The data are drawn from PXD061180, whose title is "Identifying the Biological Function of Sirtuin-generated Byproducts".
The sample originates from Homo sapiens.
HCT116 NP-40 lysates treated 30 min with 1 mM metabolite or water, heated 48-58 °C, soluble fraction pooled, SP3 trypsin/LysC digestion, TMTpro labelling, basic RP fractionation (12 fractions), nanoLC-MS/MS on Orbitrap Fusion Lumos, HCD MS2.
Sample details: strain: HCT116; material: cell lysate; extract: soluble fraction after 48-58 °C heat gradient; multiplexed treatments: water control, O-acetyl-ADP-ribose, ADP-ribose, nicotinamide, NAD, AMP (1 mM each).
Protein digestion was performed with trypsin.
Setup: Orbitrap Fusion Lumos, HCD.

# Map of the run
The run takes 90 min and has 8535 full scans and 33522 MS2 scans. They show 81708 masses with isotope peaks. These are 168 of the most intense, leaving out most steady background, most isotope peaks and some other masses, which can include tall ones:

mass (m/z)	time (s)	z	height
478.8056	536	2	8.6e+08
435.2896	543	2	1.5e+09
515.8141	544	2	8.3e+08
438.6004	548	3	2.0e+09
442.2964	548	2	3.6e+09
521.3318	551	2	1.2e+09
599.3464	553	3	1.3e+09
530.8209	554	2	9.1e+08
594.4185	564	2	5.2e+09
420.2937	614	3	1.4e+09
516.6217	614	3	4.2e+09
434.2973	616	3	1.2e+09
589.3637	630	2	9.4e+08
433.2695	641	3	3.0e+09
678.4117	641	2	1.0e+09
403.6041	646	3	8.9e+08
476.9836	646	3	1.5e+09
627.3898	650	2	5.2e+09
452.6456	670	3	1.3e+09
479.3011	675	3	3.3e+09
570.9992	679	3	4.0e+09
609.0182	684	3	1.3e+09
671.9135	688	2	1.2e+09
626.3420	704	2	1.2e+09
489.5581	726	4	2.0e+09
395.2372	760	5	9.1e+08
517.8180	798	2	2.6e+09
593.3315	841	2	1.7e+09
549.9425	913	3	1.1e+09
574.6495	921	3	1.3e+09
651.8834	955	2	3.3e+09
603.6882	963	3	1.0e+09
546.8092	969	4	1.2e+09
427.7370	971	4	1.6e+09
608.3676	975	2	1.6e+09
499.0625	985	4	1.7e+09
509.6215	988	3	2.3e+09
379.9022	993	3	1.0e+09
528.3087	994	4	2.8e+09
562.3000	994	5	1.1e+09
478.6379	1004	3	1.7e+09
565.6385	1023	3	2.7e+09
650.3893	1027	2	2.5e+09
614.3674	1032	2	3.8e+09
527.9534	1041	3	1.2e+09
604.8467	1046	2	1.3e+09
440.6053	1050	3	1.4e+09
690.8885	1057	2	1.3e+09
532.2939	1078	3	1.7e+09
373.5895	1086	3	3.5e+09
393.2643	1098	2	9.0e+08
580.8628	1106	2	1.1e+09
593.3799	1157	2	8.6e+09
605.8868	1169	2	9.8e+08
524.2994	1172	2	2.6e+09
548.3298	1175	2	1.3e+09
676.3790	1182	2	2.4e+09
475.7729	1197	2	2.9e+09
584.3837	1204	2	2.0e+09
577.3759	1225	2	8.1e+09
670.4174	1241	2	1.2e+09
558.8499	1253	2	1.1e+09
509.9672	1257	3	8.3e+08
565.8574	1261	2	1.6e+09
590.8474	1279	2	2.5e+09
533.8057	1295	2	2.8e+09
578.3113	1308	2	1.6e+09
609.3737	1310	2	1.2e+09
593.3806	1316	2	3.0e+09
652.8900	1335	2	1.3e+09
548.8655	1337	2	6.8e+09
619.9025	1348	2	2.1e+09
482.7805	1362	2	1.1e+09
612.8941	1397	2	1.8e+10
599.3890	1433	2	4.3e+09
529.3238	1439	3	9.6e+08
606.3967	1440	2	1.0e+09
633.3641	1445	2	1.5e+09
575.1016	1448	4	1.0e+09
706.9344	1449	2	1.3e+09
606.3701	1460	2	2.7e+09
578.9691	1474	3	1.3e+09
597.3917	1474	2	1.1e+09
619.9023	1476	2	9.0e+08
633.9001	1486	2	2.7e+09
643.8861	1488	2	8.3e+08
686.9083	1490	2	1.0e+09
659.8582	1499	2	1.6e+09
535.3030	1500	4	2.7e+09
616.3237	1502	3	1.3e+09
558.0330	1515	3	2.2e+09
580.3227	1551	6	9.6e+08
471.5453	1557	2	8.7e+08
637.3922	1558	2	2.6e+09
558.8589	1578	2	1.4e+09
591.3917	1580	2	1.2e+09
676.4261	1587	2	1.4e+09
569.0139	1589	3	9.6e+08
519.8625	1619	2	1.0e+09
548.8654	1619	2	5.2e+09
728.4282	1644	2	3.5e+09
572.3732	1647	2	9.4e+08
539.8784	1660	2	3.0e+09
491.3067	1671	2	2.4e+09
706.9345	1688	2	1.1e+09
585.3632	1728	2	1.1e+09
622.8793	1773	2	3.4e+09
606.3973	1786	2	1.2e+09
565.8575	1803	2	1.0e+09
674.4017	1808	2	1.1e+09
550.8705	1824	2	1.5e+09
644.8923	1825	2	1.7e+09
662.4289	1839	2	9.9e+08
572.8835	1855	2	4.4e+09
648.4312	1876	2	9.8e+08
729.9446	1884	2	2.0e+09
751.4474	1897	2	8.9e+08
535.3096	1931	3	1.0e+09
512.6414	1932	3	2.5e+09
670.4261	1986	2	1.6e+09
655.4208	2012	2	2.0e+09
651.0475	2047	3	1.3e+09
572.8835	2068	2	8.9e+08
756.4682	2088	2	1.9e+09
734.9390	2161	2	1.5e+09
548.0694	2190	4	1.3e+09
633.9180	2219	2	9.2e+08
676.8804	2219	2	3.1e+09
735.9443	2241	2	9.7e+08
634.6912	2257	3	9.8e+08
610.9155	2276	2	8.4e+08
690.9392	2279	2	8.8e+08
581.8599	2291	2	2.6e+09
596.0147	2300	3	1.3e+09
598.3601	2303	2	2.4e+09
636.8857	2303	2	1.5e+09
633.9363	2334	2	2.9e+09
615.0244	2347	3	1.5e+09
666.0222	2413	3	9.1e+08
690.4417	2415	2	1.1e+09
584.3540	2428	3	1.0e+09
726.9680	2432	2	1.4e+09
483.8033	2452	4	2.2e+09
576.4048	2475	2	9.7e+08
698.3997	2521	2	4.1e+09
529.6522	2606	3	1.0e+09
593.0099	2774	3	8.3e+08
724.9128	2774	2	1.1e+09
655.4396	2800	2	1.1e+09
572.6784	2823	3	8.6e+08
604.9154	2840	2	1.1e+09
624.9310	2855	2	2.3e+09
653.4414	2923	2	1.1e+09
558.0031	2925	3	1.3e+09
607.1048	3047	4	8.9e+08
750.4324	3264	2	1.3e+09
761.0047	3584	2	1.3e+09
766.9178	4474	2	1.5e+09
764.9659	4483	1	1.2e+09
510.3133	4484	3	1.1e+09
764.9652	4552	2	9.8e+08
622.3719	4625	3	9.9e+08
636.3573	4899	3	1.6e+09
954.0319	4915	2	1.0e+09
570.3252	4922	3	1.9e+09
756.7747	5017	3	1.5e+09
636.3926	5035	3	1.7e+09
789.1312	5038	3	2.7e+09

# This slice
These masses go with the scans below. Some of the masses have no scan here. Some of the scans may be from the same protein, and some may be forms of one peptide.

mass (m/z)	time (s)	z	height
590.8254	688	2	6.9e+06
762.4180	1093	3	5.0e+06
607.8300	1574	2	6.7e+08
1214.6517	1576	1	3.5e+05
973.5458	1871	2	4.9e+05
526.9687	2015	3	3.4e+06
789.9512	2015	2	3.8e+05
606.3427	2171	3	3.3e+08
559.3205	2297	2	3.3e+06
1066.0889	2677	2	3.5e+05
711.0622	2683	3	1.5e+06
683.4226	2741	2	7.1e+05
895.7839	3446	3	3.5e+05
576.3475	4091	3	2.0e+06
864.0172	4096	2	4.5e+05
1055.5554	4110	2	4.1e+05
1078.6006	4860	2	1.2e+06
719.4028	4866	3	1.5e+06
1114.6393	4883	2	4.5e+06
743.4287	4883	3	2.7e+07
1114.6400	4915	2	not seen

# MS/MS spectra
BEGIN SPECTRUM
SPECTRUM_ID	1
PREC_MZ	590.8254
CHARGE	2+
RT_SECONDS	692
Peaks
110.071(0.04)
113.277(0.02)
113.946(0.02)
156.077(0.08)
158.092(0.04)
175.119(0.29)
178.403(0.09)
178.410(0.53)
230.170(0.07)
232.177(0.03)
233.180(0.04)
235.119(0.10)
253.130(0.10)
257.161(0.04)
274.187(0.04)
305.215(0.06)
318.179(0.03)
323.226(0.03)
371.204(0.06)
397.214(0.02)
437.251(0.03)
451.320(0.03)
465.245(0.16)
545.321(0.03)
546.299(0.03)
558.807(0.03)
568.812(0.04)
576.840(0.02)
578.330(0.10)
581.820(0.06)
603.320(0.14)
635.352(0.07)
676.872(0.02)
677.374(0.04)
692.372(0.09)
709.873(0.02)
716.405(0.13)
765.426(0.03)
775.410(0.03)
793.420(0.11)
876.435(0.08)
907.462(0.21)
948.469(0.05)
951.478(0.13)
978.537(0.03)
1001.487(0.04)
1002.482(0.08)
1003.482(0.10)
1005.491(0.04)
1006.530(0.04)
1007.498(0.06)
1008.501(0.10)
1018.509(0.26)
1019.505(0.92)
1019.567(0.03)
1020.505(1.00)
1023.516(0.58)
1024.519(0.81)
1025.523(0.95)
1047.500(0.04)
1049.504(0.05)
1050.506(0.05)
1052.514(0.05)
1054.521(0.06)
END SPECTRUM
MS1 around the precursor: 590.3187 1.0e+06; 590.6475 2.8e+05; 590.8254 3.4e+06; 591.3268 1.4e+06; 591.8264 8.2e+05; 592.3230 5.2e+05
Potential peptides:
#1 [+304.2071]-C[+57.0215]IGGTNVR [confident]
Source protein: Eukaryotic initiation factor 4A-I (EIF4A1, P60842) (or a close relative)
Peak labels: y1-17 (158.092), y1 (175.119), y2-17 (257.161), y2 (274.187), cleaved tag (305.215), y3-17 (371.204), a1 (437.251), b1 (465.245), y5 (546.299), b2 (578.330), precursor-18(2+) (581.820), y6 (603.320), b3 (635.352), b4 (692.372), y7 (716.405), a5 (765.426), b5-18 (775.410), b5 (793.420), b6 (907.462), a7 (978.537), b7 (1006.530)

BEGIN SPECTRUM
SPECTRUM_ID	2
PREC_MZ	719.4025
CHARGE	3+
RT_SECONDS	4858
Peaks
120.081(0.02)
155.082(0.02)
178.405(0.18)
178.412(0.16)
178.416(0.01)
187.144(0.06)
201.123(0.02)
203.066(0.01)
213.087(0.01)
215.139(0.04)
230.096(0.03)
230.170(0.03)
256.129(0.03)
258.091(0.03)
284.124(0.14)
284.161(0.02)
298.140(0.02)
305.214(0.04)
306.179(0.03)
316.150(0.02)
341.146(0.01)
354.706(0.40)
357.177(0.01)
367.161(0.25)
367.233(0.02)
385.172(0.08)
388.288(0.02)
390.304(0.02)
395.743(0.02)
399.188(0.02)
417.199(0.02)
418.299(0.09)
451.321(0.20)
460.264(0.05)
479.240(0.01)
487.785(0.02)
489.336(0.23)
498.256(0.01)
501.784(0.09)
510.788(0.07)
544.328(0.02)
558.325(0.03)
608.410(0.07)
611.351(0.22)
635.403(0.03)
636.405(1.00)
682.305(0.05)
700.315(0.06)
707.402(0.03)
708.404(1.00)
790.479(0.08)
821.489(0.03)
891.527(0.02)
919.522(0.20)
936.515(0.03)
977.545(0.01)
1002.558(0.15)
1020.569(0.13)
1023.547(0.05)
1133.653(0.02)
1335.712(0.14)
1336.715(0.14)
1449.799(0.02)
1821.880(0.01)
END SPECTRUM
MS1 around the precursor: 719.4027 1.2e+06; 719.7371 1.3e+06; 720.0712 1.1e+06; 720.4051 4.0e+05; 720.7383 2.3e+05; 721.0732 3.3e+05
Potential peptides:
#1 [+304.2071]-LAFPGETLSDIPC[+57.0215]K[+304.2071] [confident]
Source protein: Chromatin assembly factor 1 subunit A (CHAF1A, Q13111)
Peak labels: Imm-F (120.081), internal-PG (155.082), internal-TL-28 (187.144), internal-LS (201.123), internal-SD (203.066), internal-TL (215.139), internal-PC[+57.0215]-28 (230.096), internal-PC[+57.0215] (258.091), internal-PGE (284.124), internal-LSD-18 (298.140), cleaved tag (305.214), y2(2+) (306.179), internal-LSD (316.150), y3(2+) (354.706), internal-PGET (385.172), a1 (390.304), internal-TLSD (417.199), b1 (418.299), y1 (451.321), b2 (489.336), internal-PGETL (498.256), a3 (608.410), y2 (611.351), b3 (636.405), y3 (708.404), b5 (790.479), y4 (821.489), a6 (891.527), b6 (919.522), y5 (936.515), b7-18 (1002.558), b7 (1020.569), y6 (1023.547), b8 (1133.653), b10 (1335.712), b10 13C (1336.715)

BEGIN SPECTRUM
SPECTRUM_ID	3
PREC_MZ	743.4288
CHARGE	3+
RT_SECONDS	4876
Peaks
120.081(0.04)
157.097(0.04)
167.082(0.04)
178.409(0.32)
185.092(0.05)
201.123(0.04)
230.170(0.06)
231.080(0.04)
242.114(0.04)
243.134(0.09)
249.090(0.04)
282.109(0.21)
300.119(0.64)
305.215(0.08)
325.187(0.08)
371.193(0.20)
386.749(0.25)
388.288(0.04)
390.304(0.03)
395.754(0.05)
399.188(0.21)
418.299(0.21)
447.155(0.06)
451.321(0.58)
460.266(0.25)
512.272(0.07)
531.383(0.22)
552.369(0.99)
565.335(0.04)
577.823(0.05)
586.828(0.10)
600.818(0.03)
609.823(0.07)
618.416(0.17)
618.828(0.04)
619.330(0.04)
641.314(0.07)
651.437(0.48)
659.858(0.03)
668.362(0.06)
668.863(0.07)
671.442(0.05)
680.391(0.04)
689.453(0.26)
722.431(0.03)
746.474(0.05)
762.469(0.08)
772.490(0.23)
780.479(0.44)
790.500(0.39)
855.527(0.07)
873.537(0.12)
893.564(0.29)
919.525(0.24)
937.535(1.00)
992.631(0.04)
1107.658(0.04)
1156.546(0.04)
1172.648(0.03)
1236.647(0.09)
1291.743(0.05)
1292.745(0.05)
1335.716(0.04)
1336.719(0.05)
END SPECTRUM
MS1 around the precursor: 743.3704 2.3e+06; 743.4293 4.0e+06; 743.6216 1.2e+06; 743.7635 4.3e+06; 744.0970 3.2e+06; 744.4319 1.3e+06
Potential peptides:
#1 [+304.2071]-LLSATM[+15.9949]PSDVLEVTK[+304.2071] [confident]
Source protein: Eukaryotic initiation factor 4A-I (EIF4A1, P60842)
Peak labels: internal-PS-28 (157.097), internal-PS-18 (167.082), internal-PS (185.092), internal-LS (201.123), internal-TM[+15.9949]-18 (231.080), internal-LE (243.134), internal-TM[+15.9949] (249.090), internal-PSD-18 (282.109), internal-PSD (300.119), cleaved tag (305.215), a1 (390.304), internal-PSDV (399.188), b1 (418.299), internal-M[+15.9949]PSD (447.155), y1 (451.321), internal-PSDVL (512.272), b2 (531.383), y2 (552.369), b3 (618.416), internal-PSDVLE (641.314), y3 (651.437), b4-18 (671.442), b4 (689.453), y4-18 (762.469), b5-18 (772.490), y4 (780.479), b5 (790.500), b6-64 (873.537), y5 (893.564), b6-18 (919.525), b6 (937.535), y6 (992.631), y7 (1107.658), b9-64 (1172.648), b9 (1236.647), y9 (1291.743), y9 13C (1292.745), b10 (1335.716), b10 13C (1336.719)

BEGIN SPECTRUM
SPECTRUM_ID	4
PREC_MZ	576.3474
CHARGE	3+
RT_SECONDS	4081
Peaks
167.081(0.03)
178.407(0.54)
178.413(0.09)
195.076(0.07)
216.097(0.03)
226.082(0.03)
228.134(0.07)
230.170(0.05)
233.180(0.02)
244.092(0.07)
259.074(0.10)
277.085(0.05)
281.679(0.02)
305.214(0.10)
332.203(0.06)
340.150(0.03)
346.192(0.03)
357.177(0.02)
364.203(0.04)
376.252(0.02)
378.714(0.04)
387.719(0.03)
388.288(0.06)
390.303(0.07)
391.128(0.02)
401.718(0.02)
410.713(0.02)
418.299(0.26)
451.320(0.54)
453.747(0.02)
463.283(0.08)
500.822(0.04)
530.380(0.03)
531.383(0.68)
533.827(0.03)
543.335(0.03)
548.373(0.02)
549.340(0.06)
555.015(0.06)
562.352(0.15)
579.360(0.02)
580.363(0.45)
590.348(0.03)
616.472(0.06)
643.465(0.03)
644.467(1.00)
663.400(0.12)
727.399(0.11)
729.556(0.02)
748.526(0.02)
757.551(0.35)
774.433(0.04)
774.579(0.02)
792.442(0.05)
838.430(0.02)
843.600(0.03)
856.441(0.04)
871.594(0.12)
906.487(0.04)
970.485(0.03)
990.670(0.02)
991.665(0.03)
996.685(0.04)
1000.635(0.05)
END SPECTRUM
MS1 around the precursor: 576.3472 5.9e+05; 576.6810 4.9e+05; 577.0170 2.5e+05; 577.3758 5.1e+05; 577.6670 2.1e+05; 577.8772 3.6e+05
Potential peptides:
#1 [+304.2071]-ILLLNEM[+15.9949]EK[+304.2071] [confident]
Source protein: Glycogen debranching enzyme (AGL, P35573)
Peak labels: internal-NE-28 (216.097), internal-NE-18 (226.082), internal-LN (228.134), internal-NE (244.092), internal-EM[+15.9949]-18 (259.074), internal-EM[+15.9949] (277.085), y2-18(2+) (281.679), cleaved tag (305.214), y3-64(2+) (332.203), internal-LNE (357.177), y3(2+) (364.203), a1 (390.303), internal-NEM[+15.9949] (391.128), b1 (418.299), y1 (451.320), b2 (531.383), precursor-64(3+) (555.015), y2-18 (562.352), y2 (580.363), a3 (616.472), b3 (644.467), y3-64 (663.400), y3 (727.399), a4 (729.556), b4 (757.551), y4-64 (792.442), y4-18 (838.430), a5 (843.600), y4 (856.441), b5 (871.594), y5-64 (906.487), y5 (970.485), b6 (1000.635)

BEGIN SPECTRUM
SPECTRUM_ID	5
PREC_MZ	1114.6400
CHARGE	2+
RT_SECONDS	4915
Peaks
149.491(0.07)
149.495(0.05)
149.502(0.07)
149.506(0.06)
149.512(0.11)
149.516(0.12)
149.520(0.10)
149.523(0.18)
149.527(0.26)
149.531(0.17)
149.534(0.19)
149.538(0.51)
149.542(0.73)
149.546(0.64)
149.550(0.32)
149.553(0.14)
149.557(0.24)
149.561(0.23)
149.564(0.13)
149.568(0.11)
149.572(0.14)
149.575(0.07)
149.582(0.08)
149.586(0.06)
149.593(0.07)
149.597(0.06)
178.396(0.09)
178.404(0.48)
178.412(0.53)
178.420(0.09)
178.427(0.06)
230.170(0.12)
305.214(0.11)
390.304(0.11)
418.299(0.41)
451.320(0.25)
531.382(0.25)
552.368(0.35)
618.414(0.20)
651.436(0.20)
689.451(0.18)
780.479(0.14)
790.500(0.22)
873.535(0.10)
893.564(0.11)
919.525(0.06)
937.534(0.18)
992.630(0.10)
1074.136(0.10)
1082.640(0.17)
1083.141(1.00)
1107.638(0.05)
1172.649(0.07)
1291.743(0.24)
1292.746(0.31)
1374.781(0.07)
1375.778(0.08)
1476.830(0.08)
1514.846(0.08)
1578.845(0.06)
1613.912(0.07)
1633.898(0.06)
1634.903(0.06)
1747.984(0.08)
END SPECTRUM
Same neutral mass as scan 3, at another charge. The peaks in common include scan 3's b6, y1, y2, y3, y4, y5, y6 and y9.
Potential peptides:
#1 [+304.2071]-LLSATM[+15.9949]PSDVLEVTK[+304.2071] [confident]
Source protein: Eukaryotic initiation factor 4A-I (EIF4A1, P60842)
Peak labels: cleaved tag (305.214), a1 (390.304), b1 (418.299), y1 (451.320), b2 (531.382), y2 (552.368), b3 (618.414), y3 (651.436), b4 (689.451), y4 (780.479), b5 (790.500), b6-64 (873.535), y5 (893.564), b6-18 (919.525), b6 (937.534), y6 (992.630), precursor-64(2+) (1082.640), b9-64 (1172.649), y9 (1291.743), y9 13C (1292.746), y10-64 (1374.781), y10-64 13C (1375.778), y13-64 (1633.898), y13-64 13C (1634.903)

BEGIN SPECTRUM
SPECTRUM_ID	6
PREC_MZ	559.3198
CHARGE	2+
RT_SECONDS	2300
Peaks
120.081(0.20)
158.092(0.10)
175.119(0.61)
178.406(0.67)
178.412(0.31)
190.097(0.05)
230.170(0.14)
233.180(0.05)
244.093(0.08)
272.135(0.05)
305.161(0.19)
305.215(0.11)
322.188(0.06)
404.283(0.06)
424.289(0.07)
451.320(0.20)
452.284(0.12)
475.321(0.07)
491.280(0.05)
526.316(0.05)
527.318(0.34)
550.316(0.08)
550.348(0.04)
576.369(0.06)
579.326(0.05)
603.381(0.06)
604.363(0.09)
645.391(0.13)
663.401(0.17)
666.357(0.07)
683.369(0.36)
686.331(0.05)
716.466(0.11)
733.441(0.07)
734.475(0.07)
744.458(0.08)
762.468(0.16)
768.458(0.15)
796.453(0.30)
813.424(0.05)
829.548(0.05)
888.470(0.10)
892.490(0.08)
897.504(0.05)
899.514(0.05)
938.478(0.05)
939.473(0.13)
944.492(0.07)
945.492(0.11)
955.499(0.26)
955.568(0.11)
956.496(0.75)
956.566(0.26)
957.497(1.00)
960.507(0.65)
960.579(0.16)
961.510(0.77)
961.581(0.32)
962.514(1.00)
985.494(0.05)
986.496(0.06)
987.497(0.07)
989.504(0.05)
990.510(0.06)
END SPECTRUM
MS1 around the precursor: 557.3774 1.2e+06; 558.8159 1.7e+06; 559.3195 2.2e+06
Potential peptides:
#1 [+304.2071]-FSSGIFR [probable]
#2 [+304.2071]-FSSGLFR [unlikely]
The sequence fits with Ile and with Leu.
Source protein: Glycogen debranching enzyme (AGL, P35573) (or a close relative)
Peak labels, taking the likeliest candidate: Imm-F (120.081), y1-17 (158.092), y1 (175.119), y2-17 (305.161), cleaved tag (305.215), y2 (322.188), a1 (424.289), b1 (452.284), precursor-18(2+) (550.316), y5 (579.326), y6 (666.357), b4 (683.369), a5 (768.458), b5 (796.453)

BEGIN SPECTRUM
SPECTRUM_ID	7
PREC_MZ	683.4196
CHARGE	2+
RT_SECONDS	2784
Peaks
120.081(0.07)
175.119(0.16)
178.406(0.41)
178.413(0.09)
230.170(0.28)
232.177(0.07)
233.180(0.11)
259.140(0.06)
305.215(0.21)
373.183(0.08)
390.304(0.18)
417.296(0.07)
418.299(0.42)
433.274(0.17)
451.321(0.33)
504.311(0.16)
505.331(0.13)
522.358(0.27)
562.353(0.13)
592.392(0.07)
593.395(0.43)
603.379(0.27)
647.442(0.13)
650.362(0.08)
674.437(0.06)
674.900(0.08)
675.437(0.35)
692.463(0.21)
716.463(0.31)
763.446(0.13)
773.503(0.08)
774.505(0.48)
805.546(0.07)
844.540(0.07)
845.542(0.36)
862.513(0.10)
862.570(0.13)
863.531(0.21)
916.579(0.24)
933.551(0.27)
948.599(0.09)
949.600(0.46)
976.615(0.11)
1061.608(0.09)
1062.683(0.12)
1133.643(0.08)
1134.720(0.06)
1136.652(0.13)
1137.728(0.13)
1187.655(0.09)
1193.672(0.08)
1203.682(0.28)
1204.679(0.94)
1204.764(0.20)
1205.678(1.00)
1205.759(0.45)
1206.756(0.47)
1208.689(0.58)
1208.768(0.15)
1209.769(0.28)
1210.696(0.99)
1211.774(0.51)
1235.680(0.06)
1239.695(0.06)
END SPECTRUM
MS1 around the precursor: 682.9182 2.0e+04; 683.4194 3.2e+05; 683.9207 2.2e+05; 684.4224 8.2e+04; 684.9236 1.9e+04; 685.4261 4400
Potential peptides:
#1 [+304.2071]-QAVIFINTR [possible]
#2 [+304.2071]-QAVIFLNTR [possible]
The sequence fits with Ile and with Leu.
Source protein: Eukaryotic initiation factor 4A-I (EIF4A1, P60842) (or a close relative)
Peak labels, taking the likeliest candidate: Imm-F (120.081), y1 (175.119), y2-17 (259.140), cleaved tag (305.215), y3-17 (373.183), b1 (433.274), b2 (504.311), b3 (603.379), y5 (650.362), precursor-17(2+) (674.900), b4 (716.463), y6 (763.446), y7 (862.513), b5 (863.531), y8 (933.551), b6 (976.615)

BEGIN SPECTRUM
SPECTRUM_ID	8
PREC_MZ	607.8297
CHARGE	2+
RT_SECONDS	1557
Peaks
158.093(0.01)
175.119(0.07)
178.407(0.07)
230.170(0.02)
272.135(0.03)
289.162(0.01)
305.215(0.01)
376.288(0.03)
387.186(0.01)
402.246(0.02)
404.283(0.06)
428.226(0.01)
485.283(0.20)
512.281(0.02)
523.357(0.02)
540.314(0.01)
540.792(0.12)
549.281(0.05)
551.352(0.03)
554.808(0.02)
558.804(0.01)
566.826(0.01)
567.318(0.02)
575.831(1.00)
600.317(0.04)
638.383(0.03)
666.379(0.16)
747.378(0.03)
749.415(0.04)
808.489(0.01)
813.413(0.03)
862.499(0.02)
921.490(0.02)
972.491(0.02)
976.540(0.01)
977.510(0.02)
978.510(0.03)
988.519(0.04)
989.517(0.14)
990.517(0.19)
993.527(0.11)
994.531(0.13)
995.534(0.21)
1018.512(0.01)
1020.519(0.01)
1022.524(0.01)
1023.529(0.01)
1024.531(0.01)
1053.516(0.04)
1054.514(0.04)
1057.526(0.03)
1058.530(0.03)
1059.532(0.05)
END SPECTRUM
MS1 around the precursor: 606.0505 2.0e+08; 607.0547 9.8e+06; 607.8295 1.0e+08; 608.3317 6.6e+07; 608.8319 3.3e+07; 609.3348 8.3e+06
Potential peptides:
#1 [+304.2071]-VFDM[+15.9949]LNR [confident]
Source protein: Eukaryotic initiation factor 4A-I (EIF4A1, P60842) (or a close relative)
Peak labels: y1-17 (158.093), y1 (175.119), y2-17 (272.135), y2 (289.162), cleaved tag (305.215), a1 (376.288), y3 (402.246), b1 (404.283), y4-64 (485.283), a2 (523.357), y4 (549.281), b2 (551.352), precursor-64(2+) (575.831), a3 (638.383), b3 (666.379), y6-64 (747.378), b4-64 (749.415), b4 (813.413), b5-64 (862.499), b6-64 (976.540), b6-18 (1022.524)

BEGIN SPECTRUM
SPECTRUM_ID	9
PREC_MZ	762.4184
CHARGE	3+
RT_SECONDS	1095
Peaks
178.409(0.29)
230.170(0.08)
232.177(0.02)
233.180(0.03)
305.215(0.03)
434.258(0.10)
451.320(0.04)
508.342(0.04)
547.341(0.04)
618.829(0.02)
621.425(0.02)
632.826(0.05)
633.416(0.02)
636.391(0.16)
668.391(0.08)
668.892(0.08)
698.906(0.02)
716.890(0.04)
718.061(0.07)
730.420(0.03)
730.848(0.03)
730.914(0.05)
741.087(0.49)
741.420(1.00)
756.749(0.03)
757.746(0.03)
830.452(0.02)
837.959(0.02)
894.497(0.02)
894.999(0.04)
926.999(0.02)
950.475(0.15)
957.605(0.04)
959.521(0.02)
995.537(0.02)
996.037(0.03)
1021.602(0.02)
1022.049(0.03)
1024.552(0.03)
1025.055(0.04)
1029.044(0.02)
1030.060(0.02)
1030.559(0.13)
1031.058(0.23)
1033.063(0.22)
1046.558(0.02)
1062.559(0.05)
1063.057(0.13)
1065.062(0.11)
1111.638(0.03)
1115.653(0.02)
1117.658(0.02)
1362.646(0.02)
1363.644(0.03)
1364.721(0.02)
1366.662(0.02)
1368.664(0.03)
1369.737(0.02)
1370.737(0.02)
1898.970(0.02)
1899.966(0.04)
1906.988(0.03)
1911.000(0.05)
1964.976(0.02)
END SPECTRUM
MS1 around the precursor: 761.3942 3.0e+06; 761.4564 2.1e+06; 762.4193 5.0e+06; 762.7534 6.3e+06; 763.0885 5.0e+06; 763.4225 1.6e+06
Potential peptides:
#1 [+304.2071]-EISNSDGTRPVGM[+15.9949]LGK[+304.2071] [probable]
Source protein: Pre-mRNA-splicing factor RBM22 (RBM22, Q9NW64)
Peak labels: cleaved tag (305.215), b1 (434.258), y1 (451.320), y2 (508.342), b2 (547.341), y3 (621.425), b9(2+) (632.826), y10-64(2+) (636.391), y10(2+) (668.391), y10(2+) 13C (668.892), precursor-64(3+) (741.087), precursor-64(3+) 13C (741.420), precursor-17(3+) (756.749), b6 (950.475), y7-64 (957.605), y7 (1021.602)

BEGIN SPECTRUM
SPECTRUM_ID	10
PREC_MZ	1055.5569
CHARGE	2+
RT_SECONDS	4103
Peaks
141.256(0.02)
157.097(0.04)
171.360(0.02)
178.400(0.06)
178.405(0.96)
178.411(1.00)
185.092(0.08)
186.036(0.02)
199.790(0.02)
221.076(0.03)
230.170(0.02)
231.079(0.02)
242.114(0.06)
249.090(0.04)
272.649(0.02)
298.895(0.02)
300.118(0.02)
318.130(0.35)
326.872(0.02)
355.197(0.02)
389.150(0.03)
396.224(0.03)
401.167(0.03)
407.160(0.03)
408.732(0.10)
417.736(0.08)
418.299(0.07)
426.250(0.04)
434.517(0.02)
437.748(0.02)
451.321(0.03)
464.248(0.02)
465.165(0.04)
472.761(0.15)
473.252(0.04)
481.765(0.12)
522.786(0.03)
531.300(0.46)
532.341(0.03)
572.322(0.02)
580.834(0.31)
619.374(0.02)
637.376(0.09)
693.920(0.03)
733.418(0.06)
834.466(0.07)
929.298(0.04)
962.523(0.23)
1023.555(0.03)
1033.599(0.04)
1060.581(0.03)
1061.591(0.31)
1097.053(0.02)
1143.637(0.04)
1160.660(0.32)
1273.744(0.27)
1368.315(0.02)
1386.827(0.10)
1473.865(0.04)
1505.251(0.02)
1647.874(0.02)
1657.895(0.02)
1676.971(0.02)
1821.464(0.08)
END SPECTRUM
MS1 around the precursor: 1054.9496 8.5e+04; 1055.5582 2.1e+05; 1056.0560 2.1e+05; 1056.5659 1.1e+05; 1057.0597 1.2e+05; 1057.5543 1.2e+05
Potential peptides:
#1 [+304.2071]-LNSNTQVVLLSATM[+15.9949]PSD [confident]
Source protein: Eukaryotic initiation factor 4A-I (EIF4A1, P60842)
Peak labels: y2 (221.076), y3-18 (300.118), y3 (318.130), y4-64 (401.167), internal-SATM[+15.9949] (407.160), b1 (418.299), y4 (465.165), b2 (532.341), b3 (619.374), b4 (733.418), b5 (834.466), b6 (962.523), precursor-64(2+) (1023.555), a7 (1033.599), b7 (1061.591), b8-17 (1143.637), b8 (1160.660), b9 (1273.744), b10 (1386.827), b11 (1473.865)

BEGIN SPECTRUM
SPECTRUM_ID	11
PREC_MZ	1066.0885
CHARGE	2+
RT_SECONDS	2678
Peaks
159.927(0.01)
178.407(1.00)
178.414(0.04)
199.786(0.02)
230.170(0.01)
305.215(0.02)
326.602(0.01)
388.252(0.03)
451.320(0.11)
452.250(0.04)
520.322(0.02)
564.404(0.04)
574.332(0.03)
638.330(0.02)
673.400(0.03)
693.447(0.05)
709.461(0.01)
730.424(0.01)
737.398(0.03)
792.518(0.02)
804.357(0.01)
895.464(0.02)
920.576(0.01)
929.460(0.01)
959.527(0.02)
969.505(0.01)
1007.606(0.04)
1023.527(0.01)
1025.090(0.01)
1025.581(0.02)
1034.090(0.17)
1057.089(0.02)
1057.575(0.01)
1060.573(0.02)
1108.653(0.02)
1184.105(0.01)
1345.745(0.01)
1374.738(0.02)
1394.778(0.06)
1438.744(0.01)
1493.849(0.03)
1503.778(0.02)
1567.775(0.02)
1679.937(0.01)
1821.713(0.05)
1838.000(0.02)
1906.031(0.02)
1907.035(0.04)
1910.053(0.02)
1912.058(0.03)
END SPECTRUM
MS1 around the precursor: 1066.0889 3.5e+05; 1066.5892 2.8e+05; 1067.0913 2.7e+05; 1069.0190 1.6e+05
Potential peptides:
#1 [+304.2071]-M[+15.9949]WVGTQTSQVEIK[+304.2071] [confident]
Source protein: Protein flightless-1 homolog (FLII, Q13045)
Peak labels: cleaved tag (305.215), y1 (451.320), b1 (452.250), y2 (564.404), b2-64 (574.332), b2 (638.330), b3-64 (673.400), y3 (693.447), b4-64 (730.424), b3 (737.398), y4 (792.518), b5 (895.464), y5 (920.576), b6-64 (959.527), y6 (1007.606), b6 (1023.527), precursor-64(2+) (1034.090), precursor-18(2+) (1057.089), precursor-17(2+) (1057.575), b7-64 (1060.573), y7 (1108.653), b10-64 (1374.738), y10 (1394.778), b10 (1438.744), y11 (1493.849), b11-64 (1503.778), b11 (1567.775), y12 (1679.937)

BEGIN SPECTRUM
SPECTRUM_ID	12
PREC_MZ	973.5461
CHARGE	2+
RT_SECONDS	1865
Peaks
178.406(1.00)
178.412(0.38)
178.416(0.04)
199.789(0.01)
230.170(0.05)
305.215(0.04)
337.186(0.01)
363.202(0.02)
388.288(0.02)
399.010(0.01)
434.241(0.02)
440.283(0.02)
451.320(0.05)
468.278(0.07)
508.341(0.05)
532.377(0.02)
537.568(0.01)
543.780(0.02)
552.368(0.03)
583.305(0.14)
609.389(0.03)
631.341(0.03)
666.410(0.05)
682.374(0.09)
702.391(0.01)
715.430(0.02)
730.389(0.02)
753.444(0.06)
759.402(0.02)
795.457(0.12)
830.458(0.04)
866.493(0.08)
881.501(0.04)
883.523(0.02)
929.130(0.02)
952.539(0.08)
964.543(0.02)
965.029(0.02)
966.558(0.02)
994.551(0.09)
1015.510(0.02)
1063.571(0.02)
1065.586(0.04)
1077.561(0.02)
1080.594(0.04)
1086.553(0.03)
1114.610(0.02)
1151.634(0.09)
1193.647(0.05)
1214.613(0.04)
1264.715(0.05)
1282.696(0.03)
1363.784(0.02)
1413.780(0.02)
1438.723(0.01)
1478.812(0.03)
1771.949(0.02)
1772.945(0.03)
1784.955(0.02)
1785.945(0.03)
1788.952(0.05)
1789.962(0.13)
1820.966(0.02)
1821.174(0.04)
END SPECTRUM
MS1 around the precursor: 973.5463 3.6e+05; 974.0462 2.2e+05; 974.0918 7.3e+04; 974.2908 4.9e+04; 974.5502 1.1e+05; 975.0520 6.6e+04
Potential peptides:
#1 [+304.2071]-YDVIAQAQSGTGK[+304.2071] [confident]
Source protein: Eukaryotic initiation factor 4A-I (EIF4A1, P60842) (or a close relative)
Peak labels: cleaved tag (305.215), a1 (440.283), y1 (451.320), b1 (468.278), y2 (508.341), b2 (583.305), y3 (609.389), y4 (666.410), b3 (682.374), y5 (753.444), b4 (795.457), b5 (866.493), y6 (881.501), y7 (952.539), precursor-18(2+) (964.543), precursor-17(2+) (965.029), a6 (966.558), b6 (994.551), y8-17 (1063.571), b7 (1065.586), y8 (1080.594), y9 (1151.634), b8 (1193.647), y10 (1264.715), y11 (1363.784), y12 (1478.812)

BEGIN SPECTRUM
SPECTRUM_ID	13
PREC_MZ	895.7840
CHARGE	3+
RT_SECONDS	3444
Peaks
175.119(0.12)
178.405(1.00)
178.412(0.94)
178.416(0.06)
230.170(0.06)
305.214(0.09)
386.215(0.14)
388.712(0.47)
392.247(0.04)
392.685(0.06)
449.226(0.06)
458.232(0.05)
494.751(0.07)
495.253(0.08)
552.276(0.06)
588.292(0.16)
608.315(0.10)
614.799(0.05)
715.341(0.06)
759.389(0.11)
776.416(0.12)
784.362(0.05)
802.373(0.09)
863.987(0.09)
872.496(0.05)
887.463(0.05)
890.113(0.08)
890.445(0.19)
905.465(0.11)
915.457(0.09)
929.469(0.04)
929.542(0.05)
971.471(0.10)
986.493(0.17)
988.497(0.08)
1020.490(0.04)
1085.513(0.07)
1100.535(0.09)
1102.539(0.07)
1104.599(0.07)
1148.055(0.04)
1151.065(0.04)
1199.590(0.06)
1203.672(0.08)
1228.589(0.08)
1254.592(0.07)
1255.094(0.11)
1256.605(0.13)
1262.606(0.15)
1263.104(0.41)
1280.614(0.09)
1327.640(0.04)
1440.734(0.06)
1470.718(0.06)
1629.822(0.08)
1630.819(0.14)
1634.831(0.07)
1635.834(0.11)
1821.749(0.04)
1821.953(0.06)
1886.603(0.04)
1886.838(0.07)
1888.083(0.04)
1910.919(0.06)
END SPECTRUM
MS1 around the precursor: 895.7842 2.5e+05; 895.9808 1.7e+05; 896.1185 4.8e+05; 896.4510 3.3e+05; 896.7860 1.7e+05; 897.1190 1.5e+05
Potential peptides:
#1 [+304.2071]-SC[+57.0215]YSLANQLELNPDFSRPNR [confident]
Source protein: Glycogen debranching enzyme (AGL, P35573)
Peak labels: y1 (175.119), cleaved tag (305.214), y3 (386.215), y6(2+) (388.712), b1 (392.247), y8(2+) (494.751), y8(2+) 13C (495.253), b2 (552.276), y10(2+) (608.315), b3 (715.341), y6-17 (759.389), y6 (776.416), b4-18 (784.362), b4 (802.373), a5 (887.463), precursor-17(3+) (890.113), precursor-17(3+) 13C (890.445), b5 (915.457), y8-17 (971.471), b6 (986.493), y8 (988.497), y9-17 (1085.513), b7 (1100.535), y9 (1102.539), b8 (1228.589), y11-17 (1327.640), y12-17 (1440.734), b10 (1470.718)

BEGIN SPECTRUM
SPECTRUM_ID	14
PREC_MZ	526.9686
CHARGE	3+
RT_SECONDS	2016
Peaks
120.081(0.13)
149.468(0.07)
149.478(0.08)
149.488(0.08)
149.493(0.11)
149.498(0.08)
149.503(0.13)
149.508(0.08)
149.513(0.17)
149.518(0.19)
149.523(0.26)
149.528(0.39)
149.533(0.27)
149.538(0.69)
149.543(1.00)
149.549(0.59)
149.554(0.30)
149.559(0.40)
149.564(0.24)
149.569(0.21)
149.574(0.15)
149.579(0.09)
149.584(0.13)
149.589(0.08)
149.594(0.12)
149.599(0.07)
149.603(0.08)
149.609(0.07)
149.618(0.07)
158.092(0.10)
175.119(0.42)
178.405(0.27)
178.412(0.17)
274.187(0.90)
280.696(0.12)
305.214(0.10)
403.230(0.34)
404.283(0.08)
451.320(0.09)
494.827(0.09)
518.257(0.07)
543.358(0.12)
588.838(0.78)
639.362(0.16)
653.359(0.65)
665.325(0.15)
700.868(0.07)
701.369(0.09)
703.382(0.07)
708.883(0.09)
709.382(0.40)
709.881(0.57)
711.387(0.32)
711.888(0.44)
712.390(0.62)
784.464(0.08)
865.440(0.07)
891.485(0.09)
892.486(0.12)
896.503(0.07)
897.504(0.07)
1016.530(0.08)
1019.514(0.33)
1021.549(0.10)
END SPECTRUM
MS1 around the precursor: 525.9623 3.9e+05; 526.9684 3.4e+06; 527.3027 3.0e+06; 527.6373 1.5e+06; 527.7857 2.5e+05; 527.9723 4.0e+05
Potential peptides:
#1 [+304.2071]-VRPGSLFDEVR [confident]
Source protein: NK-tumor recognition protein (NKTR, P30414)
Peak labels: Imm-F (120.081), y1-17 (158.092), y1 (175.119), y2 (274.187), b2(2+) (280.696), cleaved tag (305.214), y3 (403.230), b1 (404.283), y4 (518.257), b2-17 (543.358), b8(2+) (588.838), b9(2+) (653.359), y5 (665.325), b5-17 (784.464), y7 (865.440), y9 (1019.514)

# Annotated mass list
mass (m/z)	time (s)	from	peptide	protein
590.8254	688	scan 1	[+304.2071]-C[+57.0215]IGGTNVR	EIF4A1 (or a close relative)
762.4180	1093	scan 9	[+304.2071]-EISNSDGTRPVGM[+15.9949]LGK[+304.2071]	RBM22
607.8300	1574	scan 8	[+304.2071]-VFDM[+15.9949]LNR	EIF4A1 (or a close relative)
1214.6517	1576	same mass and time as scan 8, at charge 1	[+304.2071]-VFDM[+15.9949]LNR	EIF4A1 (or a close relative)
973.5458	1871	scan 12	[+304.2071]-YDVIAQAQSGTGK[+304.2071]	EIF4A1 (or a close relative)
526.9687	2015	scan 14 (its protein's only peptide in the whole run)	[+304.2071]-VRPGSLFDEVR	NKTR (rests on one peptide)
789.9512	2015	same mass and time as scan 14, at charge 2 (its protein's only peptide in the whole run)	[+304.2071]-VRPGSLFDEVR	NKTR (rests on one peptide)
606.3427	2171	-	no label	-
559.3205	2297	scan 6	[+304.2071]-FSSGIFR	AGL (or a close relative)
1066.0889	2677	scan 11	[+304.2071]-M[+15.9949]WVGTQTSQVEIK[+304.2071]	FLII
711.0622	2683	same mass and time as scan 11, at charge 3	[+304.2071]-M[+15.9949]WVGTQTSQVEIK[+304.2071]	FLII
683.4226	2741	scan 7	[+304.2071]-QAVIFINTR (I or L uncertain)	EIF4A1 (or a close relative)
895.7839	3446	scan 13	[+304.2071]-SC[+57.0215]YSLANQLELNPDFSRPNR	AGL
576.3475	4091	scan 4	[+304.2071]-ILLLNEM[+15.9949]EK[+304.2071]	AGL
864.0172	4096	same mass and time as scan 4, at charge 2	[+304.2071]-ILLLNEM[+15.9949]EK[+304.2071]	AGL
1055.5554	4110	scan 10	[+304.2071]-LNSNTQVVLLSATM[+15.9949]PSD	EIF4A1
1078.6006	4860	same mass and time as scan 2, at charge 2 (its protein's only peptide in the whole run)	[+304.2071]-LAFPGETLSDIPC[+57.0215]K[+304.2071]	CHAF1A (rests on one peptide)
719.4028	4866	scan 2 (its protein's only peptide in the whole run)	[+304.2071]-LAFPGETLSDIPC[+57.0215]K[+304.2071]	CHAF1A (rests on one peptide)
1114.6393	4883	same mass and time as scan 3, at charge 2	[+304.2071]-LLSATM[+15.9949]PSDVLEVTK[+304.2071]	EIF4A1
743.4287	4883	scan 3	[+304.2071]-LLSATM[+15.9949]PSDVLEVTK[+304.2071]	EIF4A1
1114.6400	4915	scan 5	[+304.2071]-LLSATM[+15.9949]PSDVLEVTK[+304.2071]	EIF4A1

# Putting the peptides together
- Scans 1, 3, 5, 7, 8, 10 and 12: 6 peptides of Eukaryotic initiation factor 4A-I (EIF4A1, P60842). These scans cover residues 70-82, 134-141, 162-168, 203-225 and 274-282 of its 406 residues. 4 of the peptides could also come from a close relative.
- Scans 4, 6 and 13: 3 peptides of Glycogen debranching enzyme (AGL, P35573). These scans cover residues 9-17, 171-190 and 1091-1097 of its 1532 residues. 1 of the peptides could also come from a close relative.